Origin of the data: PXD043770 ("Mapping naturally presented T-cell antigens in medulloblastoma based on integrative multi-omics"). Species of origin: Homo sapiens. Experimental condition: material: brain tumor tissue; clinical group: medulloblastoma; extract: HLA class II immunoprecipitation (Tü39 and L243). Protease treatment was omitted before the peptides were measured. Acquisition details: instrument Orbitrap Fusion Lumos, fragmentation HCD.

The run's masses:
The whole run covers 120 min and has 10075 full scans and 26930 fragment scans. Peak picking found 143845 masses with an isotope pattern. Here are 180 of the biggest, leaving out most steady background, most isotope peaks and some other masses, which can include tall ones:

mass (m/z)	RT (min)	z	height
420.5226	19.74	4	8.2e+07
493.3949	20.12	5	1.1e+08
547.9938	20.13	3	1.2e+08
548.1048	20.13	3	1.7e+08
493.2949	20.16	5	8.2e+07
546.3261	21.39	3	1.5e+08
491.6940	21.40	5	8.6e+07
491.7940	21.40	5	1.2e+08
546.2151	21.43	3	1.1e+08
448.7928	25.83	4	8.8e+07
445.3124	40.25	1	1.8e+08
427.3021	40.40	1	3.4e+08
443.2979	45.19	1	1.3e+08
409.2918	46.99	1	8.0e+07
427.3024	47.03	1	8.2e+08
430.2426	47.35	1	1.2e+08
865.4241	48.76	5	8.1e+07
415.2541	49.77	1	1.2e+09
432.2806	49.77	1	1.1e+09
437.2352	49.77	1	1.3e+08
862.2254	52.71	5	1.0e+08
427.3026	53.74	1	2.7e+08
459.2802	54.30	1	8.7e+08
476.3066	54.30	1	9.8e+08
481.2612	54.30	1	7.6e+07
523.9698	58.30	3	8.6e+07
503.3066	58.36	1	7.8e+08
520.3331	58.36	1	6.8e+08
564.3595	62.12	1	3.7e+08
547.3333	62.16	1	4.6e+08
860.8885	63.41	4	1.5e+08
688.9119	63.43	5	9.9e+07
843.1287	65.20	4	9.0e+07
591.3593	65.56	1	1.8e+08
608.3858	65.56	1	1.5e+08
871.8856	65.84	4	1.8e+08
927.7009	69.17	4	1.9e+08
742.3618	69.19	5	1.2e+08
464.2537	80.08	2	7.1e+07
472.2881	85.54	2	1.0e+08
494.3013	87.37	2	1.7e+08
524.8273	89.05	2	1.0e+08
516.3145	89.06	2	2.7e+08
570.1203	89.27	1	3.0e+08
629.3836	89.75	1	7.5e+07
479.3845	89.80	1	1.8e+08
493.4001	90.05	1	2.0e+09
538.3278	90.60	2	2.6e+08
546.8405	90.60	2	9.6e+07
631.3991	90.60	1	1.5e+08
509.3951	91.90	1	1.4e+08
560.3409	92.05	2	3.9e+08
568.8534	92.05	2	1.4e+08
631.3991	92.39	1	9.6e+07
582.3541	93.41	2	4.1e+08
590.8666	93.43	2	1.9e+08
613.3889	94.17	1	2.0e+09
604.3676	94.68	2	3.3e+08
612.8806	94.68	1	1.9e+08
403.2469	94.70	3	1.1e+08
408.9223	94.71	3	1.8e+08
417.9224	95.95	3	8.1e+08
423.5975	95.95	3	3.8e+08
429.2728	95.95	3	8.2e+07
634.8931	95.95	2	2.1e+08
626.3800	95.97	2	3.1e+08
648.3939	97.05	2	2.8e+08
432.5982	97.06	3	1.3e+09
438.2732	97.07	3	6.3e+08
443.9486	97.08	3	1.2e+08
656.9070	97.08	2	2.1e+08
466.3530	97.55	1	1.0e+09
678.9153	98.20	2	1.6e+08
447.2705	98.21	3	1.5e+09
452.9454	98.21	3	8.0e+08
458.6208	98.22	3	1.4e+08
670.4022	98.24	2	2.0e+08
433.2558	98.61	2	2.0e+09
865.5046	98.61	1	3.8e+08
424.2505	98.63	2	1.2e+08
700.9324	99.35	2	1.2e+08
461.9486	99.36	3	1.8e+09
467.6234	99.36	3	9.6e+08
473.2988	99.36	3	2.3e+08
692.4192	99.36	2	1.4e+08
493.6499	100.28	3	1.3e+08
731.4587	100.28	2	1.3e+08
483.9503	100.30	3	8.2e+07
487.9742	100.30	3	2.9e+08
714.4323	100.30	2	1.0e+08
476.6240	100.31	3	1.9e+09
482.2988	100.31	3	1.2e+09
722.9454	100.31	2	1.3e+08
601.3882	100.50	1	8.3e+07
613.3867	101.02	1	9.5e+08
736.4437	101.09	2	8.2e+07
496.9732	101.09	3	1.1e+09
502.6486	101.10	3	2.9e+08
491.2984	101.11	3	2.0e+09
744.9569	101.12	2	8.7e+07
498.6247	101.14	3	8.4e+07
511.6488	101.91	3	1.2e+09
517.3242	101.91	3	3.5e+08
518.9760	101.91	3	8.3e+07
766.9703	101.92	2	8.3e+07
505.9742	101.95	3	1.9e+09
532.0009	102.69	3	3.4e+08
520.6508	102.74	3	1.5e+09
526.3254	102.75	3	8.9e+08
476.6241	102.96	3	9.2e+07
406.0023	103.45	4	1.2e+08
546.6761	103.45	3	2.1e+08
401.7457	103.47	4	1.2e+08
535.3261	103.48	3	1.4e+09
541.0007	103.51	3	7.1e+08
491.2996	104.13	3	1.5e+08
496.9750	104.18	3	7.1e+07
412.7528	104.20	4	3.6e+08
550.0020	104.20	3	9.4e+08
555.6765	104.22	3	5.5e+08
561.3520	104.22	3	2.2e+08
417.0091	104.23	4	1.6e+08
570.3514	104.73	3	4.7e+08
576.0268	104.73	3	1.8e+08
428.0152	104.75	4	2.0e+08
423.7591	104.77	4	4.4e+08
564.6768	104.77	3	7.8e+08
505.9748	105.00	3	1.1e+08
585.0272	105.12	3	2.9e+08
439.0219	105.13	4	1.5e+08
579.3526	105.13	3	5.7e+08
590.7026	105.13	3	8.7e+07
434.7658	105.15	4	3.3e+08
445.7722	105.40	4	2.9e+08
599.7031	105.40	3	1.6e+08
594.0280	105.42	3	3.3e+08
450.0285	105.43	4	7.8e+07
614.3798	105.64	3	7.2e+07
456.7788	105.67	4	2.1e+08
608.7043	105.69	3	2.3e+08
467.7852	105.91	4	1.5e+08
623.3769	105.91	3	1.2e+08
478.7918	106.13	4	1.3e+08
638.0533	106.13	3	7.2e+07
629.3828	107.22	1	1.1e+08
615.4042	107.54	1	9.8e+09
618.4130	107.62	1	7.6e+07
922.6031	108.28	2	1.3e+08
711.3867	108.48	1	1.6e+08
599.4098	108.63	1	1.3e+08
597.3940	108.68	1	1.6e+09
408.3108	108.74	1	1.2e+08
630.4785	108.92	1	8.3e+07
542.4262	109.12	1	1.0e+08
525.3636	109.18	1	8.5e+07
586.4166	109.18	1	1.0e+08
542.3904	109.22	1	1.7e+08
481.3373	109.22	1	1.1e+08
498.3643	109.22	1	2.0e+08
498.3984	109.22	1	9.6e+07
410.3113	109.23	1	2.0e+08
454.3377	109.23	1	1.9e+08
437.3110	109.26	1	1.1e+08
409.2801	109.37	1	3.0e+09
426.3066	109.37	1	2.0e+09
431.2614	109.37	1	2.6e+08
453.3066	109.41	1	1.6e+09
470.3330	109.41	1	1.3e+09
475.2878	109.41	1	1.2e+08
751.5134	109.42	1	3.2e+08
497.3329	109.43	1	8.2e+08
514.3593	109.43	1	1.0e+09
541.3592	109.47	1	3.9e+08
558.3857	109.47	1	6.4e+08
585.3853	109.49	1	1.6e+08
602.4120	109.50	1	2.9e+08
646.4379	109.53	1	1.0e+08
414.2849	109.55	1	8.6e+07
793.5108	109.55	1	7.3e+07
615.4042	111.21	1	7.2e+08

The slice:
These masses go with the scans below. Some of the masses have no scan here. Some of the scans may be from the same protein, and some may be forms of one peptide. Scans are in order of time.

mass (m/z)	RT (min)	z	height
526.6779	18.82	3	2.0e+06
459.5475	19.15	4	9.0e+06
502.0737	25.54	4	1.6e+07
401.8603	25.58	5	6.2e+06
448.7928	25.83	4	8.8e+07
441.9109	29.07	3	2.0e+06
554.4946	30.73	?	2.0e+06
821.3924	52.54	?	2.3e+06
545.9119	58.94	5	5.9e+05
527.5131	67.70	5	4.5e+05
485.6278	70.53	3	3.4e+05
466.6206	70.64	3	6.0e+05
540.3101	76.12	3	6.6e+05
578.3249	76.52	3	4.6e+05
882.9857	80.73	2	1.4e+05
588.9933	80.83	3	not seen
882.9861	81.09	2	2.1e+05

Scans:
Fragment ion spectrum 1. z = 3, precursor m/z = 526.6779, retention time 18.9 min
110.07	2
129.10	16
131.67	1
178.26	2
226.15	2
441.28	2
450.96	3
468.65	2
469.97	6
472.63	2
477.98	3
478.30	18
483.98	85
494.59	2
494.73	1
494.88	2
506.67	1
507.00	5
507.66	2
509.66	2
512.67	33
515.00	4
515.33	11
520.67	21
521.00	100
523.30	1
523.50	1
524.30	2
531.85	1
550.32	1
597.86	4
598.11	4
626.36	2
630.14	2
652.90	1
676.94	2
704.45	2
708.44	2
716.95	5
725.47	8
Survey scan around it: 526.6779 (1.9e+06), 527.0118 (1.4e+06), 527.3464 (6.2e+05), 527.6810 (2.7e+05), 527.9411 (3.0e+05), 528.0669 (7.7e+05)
Ranked matches:
* KPAIRRLARRGGVK - 60%
Source protein: Histone H4 (H4C1, P62805), if the peptide is right
Identified fragments: 676.94 is y12++; 725.47 is y13++; 483.98 is y13+++; 226.15 is b2+; 531.85 is b9++; 129.10 is y1-H2O+; 716.95 is y13-NH3++; 520.67 is prec-H2O+++; 521.00 is prec-NH3+++

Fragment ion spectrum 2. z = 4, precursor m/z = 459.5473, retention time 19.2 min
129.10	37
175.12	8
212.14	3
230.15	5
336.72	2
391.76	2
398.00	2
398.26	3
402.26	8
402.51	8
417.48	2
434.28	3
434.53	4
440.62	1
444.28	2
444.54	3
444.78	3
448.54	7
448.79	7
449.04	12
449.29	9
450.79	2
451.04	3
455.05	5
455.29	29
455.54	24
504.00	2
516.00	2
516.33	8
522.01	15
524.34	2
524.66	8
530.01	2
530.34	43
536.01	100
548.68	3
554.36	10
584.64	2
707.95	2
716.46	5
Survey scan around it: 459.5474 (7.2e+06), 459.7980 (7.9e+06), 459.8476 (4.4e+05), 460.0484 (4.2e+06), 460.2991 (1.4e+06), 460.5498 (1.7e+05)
Ranked matches:
* TKPAIRRLARRGGVKR - 90%
Source protein: Histone H4 (H4C1, P62805)
Identified fragments: 175.12 is y1+; 516.33 is y5+; 336.72 is y6++; 536.01 is y14+++; 402.26 is y14++++; 434.28 is y15++++; 230.15 is b2+; 440.62 is b11+++; 554.36 is b15+++; 212.14 is b2-H2O+; 455.05 is prec-H2O++++; 455.29 is prec-NH3++++; 402.51 is y14++++ iso1; 434.53 is y15++++ iso1; 455.54 is prec-NH3++++ iso1

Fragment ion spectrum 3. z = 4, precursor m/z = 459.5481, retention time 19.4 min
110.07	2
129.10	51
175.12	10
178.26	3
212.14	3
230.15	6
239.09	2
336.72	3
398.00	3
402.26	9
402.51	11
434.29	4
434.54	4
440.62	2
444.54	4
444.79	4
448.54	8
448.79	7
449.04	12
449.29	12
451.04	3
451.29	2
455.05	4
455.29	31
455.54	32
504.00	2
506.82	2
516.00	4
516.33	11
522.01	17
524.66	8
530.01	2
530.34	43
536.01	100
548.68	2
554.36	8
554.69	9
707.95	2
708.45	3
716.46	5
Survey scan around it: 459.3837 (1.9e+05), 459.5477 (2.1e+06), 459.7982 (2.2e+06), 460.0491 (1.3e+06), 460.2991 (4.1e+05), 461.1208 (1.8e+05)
The same precursor as scan 2 and at about the same time. Shared peaks include that scan's b2+, b11+++, b15+++, y1+, y6++, y14+++, y14++++ and y15++++.
Ranked matches:
* TKPAIRRLARRGGVKR - 90%
Source protein: Histone H4 (H4C1, P62805)
Identified fragments: 175.12 is y1+; 336.72 is y6++; 506.82 is y9++; 536.01 is y14+++; 402.26 is y14++++; 434.29 is y15++++; 230.15 is b2+; 440.62 is b11+++; 554.36 is b15+++; 212.14 is b2-H2O+; 708.45 is b13-H2O++; 455.05 is prec-H2O++++; 455.29 is prec-NH3++++; 402.51 is y14++++ iso1; 434.54 is y15++++ iso1; 455.54 is prec-NH3++++ iso1; 554.69 is b15+++ iso1

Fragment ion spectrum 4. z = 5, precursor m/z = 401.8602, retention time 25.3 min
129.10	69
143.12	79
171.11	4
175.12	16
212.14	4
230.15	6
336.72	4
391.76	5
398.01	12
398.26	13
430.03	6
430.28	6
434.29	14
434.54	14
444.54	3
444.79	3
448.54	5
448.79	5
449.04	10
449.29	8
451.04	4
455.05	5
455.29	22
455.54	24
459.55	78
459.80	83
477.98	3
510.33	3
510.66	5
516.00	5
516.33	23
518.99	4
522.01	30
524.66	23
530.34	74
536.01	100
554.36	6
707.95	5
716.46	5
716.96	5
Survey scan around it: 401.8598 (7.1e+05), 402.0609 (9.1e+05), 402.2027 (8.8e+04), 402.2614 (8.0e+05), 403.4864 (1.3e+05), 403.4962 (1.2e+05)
Against scan 3, this peptide measures about 170.10 Da heavier. The peaks in common include that scan's y1+, y6++ and y14+++.
Ranked matches:
* GITKPAIRRLARRGGVKR - 90%
Source protein: Histone H4 (H4C1, P62805)
Identified fragments: 175.12 is y1+; 336.72 is y6++; 536.01 is y14+++; 171.11 is b2+; 143.12 is a2+; 398.26 is prec-H2O^5

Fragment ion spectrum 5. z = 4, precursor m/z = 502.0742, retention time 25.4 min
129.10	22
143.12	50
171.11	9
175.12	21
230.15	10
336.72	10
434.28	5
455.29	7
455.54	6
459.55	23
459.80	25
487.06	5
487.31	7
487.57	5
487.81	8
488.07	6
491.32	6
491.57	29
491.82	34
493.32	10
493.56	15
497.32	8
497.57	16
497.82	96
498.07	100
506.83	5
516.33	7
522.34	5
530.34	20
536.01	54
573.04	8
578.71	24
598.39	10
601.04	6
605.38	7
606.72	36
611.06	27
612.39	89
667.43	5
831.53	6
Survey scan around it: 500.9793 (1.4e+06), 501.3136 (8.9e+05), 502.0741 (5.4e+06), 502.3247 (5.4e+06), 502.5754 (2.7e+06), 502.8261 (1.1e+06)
The same neutral mass as scan 4, at another charge and at about the same time. Shared peaks include scan 4's b2+, y1+, y6++ and y14+++.
Ranked matches:
* GITKPAIRRLARRGGVKR - 90%
Source protein: Histone H4 (H4C1, P62805)
Identified fragments: 175.12 is y1+; 516.33 is y5+; 336.72 is y6++; 506.83 is y9++; 536.01 is y14+++; 578.71 is y15+++; 434.28 is y15++++; 612.39 is y16+++; 459.55 is y16++++; 487.81 is y17++++; 171.11 is b2+; 497.32 is b9++; 667.43 is b12++; 611.06 is b17+++; 143.12 is a2+; 497.57 is prec-H2O++++; 497.82 is prec-NH3++++; 230.15 is int TK; 459.80 is y16++++ iso1; 488.07 is y17++++ iso1; 498.07 is prec-NH3++++ iso1

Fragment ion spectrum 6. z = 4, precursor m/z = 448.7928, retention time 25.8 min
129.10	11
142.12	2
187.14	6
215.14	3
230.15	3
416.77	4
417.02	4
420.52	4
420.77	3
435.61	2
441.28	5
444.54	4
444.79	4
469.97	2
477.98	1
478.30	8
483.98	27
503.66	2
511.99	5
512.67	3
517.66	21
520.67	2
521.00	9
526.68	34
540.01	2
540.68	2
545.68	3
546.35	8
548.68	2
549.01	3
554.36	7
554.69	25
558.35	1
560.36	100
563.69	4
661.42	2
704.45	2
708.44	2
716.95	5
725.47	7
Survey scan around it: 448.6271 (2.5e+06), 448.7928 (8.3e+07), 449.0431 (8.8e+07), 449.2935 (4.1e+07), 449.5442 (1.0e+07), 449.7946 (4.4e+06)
Ranked matches:
* ITKPAIRRLARRGGVK - 60%
Source protein: Histone H4 (H4C1, P62805), if the peptide is right
Identified fragments: 725.47 is y13++; 483.98 is y13+++; 526.68 is y14+++; 560.36 is y15+++; 420.52 is y15++++; 215.14 is b2+; 129.10 is y1-H2O+; 716.95 is y13-NH3++; 187.14 is a2+; 444.54 is prec-NH3++++; 230.15 is int TK; 420.77 is y15++++ iso1; 444.79 is prec-NH3++++ iso1

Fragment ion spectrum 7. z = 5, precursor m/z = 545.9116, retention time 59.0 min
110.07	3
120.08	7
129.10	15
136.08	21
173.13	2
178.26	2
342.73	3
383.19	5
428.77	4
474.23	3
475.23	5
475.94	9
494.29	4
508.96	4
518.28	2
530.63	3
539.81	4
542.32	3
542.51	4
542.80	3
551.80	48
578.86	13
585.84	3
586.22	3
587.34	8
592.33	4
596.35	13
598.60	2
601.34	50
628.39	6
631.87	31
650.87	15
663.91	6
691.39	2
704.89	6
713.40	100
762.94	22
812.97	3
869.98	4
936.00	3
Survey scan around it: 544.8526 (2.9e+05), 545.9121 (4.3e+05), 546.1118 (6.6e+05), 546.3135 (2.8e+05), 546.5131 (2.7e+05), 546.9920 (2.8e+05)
Ranked matches:
* AKRKTVTAMDVVYALKRQGRTLYG - 90%
Source protein: Histone H4 (H4C1, P62805)
Identified fragments: 539.81 is y9++; 596.35 is y10++; 631.87 is y11++; 713.40 is y12++; 475.94 is y12+++; 762.94 is y13++; 508.96 is y13+++; 869.98 is y15++; 342.73 is b6++; 428.77 is b8++; 494.29 is b9++; 551.80 is b10++; 601.34 is b11++; 650.87 is b12++; 587.34 is y10-H2O++; 704.89 is y12-NH3++; 542.80 is b10-H2O++; 592.33 is b11-H2O++; 542.51 is prec-NH3^5; 136.08 is imm Y

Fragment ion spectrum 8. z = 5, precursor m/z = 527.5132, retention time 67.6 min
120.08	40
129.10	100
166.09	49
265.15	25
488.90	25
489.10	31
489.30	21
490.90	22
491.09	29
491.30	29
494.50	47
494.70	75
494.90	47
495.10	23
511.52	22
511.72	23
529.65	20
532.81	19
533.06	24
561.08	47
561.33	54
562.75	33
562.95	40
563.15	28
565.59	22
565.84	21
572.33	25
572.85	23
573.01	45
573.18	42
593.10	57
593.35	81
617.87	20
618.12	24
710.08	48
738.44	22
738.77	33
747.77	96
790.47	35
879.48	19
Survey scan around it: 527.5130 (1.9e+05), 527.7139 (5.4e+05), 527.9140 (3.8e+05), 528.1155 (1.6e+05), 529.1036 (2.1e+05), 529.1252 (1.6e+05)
Ranked matches:
* RRGGVKRISGLIYEETRGVLKVF - 60%
Source protein: Histone H4 (H4C1, P62805), if the peptide is right
Identified fragments: 166.09 is y1+; 265.15 is y2+; 572.33 is b15+++; 710.08 is b19+++; 747.77 is b20+++; 790.47 is b21+++; 120.08 is imm F

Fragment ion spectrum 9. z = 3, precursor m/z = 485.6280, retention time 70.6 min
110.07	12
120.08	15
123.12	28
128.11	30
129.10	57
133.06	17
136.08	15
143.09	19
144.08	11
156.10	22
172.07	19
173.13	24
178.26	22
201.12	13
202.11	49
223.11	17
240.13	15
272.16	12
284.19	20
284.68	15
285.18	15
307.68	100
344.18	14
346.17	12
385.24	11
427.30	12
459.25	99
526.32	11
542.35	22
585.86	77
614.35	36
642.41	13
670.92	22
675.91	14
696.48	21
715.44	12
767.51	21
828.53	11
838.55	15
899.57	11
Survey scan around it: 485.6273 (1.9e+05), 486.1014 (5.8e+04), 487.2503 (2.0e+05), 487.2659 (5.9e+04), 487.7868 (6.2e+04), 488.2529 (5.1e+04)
Ranked matches:
* NGLSLAALKKALAAGG - 99%
Source protein: Histone H1.5 (H1-5, P16401)
Identified fragments: 133.06 is y2+; 459.25 is y6+; 715.44 is y8+; 828.53 is y9+; 899.57 is y10+; 542.35 is y12++; 585.86 is y13++; 642.41 is y14++; 670.92 is y15++; 172.07 is b2+; 144.08 is a2+; 272.16 is int SLA

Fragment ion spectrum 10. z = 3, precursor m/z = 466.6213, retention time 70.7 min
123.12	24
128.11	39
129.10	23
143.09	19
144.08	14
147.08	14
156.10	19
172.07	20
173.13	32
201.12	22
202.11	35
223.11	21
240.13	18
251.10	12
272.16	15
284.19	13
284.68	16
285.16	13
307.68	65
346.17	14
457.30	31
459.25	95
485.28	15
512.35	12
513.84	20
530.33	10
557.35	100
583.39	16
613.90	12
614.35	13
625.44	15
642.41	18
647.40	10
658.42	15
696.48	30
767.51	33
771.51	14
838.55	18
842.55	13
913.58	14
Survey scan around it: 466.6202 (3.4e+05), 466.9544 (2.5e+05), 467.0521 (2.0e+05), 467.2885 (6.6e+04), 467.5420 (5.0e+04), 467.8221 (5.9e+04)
Compared with scan 9, the neutral mass is about 57.02 Da lighter. Recurring here: scan 9's b2+. Shifted by that mass, divided by the ion's charge: scan 9's y8+ to 658.42 (y7+ here), y9+ to 771.51 (y8+ here), y10+ to 842.55 (y9+ here), y12++ to 513.84 (y11++ here), y13++ to 557.35 (y12++ here).
Ranked matches:
* NGLSLAALKKALAAG - 99%
Source protein: Histone H1.5 (H1-5, P16401)
Identified fragments: 147.08 is y2+; 530.33 is y6+; 658.42 is y7+; 771.51 is y8+; 842.55 is y9+; 913.58 is y10+; 457.30 is y10++; 513.84 is y11++; 557.35 is y12++; 613.90 is y13++; 642.41 is y14++; 172.07 is b2+; 285.16 is b3+; 144.08 is a2+; 272.16 is int SLA

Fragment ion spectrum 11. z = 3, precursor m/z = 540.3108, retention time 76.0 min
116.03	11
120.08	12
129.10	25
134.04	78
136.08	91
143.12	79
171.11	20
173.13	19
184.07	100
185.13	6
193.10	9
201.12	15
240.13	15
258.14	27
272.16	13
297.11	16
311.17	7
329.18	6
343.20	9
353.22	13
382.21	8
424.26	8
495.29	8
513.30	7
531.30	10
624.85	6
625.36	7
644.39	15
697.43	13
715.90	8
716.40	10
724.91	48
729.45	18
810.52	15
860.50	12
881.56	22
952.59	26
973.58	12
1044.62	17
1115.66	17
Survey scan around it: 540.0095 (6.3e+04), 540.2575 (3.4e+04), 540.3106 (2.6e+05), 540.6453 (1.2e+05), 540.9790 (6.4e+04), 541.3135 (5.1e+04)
Ranked matches:
* GLSLAALKKALAAGGYD - 90%
Source protein: Histone H1.5 (H1-5, P16401)
Identified fragments: 134.04 is y1+; 297.11 is y2+; 624.85 is y13++; 724.91 is y15++; 171.11 is b2+; 258.14 is b3+; 513.30 is b6+; 116.03 is y1-H2O+; 715.90 is y15-H2O++; 240.13 is b3-H2O+; 353.22 is b4-H2O+; 424.26 is b5-H2O+; 495.29 is b6-H2O+; 143.12 is a2+; 173.13 is int LS-CO; 185.13 is int LA; 201.12 is int LS; 272.16 is int SLA; 343.20 is int SLAA; 136.08 is imm Y; 625.36 is y13++ iso1; 716.40 is y15-H2O++ iso1

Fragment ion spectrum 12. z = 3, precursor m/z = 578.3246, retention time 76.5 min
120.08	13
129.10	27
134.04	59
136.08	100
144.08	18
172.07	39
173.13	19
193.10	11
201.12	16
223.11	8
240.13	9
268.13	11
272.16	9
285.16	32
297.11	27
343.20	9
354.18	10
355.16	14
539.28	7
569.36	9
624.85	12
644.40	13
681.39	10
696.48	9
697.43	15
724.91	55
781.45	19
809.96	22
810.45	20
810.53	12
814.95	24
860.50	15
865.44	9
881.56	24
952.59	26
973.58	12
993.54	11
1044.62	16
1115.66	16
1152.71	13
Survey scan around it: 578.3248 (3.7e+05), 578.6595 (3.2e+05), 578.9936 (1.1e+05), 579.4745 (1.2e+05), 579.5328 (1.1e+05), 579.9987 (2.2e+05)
Relative to scan 11, this peptide measures about 114.04 Da heavier. The peaks in common include scan 11's y1+, y2+, y13++ and y15++. Shifted by that mass: that scan's b2+ to 285.16 (b3+ here).
Ranked matches:
* NGLSLAALKKALAAGGYD - 99%
Source protein: Histone H1.5 (H1-5, P16401)
Identified fragments: 134.04 is y1+; 297.11 is y2+; 865.44 is y9+; 993.54 is y10+; 624.85 is y13++; 681.39 is y14++; 724.91 is y15++; 781.45 is y16++; 809.96 is y17++; 172.07 is b2+; 285.16 is b3+; 268.13 is b3-NH3+; 354.18 is b4-H2O+; 355.16 is b4-NH3+; 539.28 is b6-NH3+; 144.08 is a2+; 173.13 is int LS-CO; 201.12 is int LS; 272.16 is int SLA; 343.20 is int SLAA; 136.08 is imm Y

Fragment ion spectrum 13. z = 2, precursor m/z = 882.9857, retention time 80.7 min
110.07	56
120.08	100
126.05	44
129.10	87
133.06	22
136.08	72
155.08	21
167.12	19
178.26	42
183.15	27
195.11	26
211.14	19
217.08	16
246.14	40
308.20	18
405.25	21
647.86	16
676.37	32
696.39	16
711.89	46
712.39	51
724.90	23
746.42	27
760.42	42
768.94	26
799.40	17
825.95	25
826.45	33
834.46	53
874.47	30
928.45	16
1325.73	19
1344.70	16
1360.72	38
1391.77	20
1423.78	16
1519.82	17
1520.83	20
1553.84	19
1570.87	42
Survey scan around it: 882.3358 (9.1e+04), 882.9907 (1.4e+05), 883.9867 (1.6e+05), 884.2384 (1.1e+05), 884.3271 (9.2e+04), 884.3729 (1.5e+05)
Ranked matches:
* PPPLPTRVDFSLAGALN - 90%
Source protein: Glial fibrillary acidic protein (GFAP, P14136)
Identified fragments: 133.06 is y1+; 246.14 is y2+; 1360.72 is y13+; 1570.87 is y15+; 834.46 is y16++; 195.11 is b2+; 405.25 is b4+; 1391.77 is b13+; 696.39 is b13++; 724.90 is b14++; 1519.82 is b15+; 760.42 is b15++; 1553.84 is y15-NH3+; 825.95 is y16-NH3++; 167.12 is a2+; 874.47 is prec-NH3++; 183.15 is int PL-CO; 211.14 is int PL; 308.20 is int PPL; 120.08 is imm F; 826.45 is y16-NH3++ iso1; 1520.83 is b15+ iso1

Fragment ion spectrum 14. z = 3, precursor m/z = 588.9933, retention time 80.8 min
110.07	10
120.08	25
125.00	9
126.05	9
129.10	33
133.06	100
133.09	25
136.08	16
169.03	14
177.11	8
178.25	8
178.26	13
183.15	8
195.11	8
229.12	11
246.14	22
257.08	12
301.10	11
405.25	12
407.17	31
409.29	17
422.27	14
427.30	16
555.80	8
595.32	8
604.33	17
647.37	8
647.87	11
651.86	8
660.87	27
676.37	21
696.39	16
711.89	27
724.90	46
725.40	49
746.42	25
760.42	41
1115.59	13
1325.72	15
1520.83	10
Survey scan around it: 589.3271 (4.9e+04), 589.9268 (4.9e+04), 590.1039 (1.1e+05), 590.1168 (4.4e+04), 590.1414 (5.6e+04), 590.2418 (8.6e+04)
The same neutral mass as scan 13, at another charge and at about the same time. The peaks in common include that scan's b2+, b4+, b13++, b14++, b15++, y1+ and y2+.
Ranked matches:
* PPPLPTRVDFSLAGALN - 99%
Source protein: Glial fibrillary acidic protein (GFAP, P14136)
Identified fragments: 133.06 is y1+; 246.14 is y2+; 195.11 is b2+; 405.25 is b4+; 604.33 is b11++; 660.87 is b12++; 696.39 is b13++; 724.90 is b14++; 760.42 is b15++; 229.12 is y2-NH3+; 595.32 is b11-H2O++; 651.86 is b12-H2O++; 120.08 is imm F; 725.40 is b14++ iso1

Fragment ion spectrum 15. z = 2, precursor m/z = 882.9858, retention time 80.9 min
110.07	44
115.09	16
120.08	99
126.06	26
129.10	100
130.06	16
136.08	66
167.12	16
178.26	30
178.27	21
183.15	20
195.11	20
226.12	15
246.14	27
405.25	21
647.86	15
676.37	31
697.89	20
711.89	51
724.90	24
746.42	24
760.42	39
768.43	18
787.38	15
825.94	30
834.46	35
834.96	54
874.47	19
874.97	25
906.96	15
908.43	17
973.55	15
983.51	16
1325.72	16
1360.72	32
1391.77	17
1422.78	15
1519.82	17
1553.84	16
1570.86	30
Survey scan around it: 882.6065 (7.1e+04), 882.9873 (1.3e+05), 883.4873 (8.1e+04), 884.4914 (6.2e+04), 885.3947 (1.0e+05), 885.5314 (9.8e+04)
The same precursor as scan 13 and at about the same time. Recurring here: scan 13's b13+, b14++, b15+, b15++, y2+, y13+, y15+ and y16++.
Ranked matches:
* PPPLPTRVDFSLAGALN - 90%
Source protein: Glial fibrillary acidic protein (GFAP, P14136)
Identified fragments: 246.14 is y2+; 1360.72 is y13+; 1570.86 is y15+; 834.46 is y16++; 195.11 is b2+; 405.25 is b4+; 973.55 is b9+; 1391.77 is b13+; 724.90 is b14++; 1519.82 is b15+; 760.42 is b15++; 1553.84 is y15-NH3+; 825.94 is y16-NH3++; 167.12 is a2+; 874.47 is prec-NH3++; 120.08 is imm F; 834.96 is y16++ iso1; 874.97 is prec-NH3++ iso1

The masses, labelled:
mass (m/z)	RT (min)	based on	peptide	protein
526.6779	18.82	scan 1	KPAIRRLARRGGVK (uncertain)	H4C1, if the peptide is right
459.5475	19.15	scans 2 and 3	TKPAIRRLARRGGVKR	H4C1
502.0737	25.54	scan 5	GITKPAIRRLARRGGVKR	H4C1
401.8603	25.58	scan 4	GITKPAIRRLARRGGVKR	H4C1
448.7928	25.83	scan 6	ITKPAIRRLARRGGVK (uncertain)	H4C1, if the peptide is right
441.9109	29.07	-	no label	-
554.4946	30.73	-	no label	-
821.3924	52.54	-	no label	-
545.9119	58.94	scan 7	AKRKTVTAMDVVYALKRQGRTLYG	H4C1
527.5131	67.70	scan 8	RRGGVKRISGLIYEETRGVLKVF (uncertain)	H4C1, if the peptide is right
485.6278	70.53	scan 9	NGLSLAALKKALAAGG	H1-5
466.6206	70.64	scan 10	NGLSLAALKKALAAG	H1-5
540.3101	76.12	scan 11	GLSLAALKKALAAGGYD	H1-5
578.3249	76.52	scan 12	NGLSLAALKKALAAGGYD	H1-5
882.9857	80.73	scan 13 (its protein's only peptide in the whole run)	PPPLPTRVDFSLAGALN	GFAP (rests on one peptide)
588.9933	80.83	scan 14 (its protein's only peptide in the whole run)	PPPLPTRVDFSLAGALN	GFAP (rests on one peptide)
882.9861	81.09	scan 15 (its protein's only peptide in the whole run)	PPPLPTRVDFSLAGALN	GFAP (rests on one peptide)

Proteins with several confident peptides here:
- Scans 2, 3, 4, 5 and 7: 3 peptides of Histone H4 (H4C1, P62805). These scans cover residues 29-46 and 77-100 of its 103 residues. Scans 1, 6 and 8 may belong here too.
- Scans 9, 10, 11 and 12: 4 peptides of Histone H1.5 (H1-5, P16401). These scans cover residues 58-75 of its 226 residues.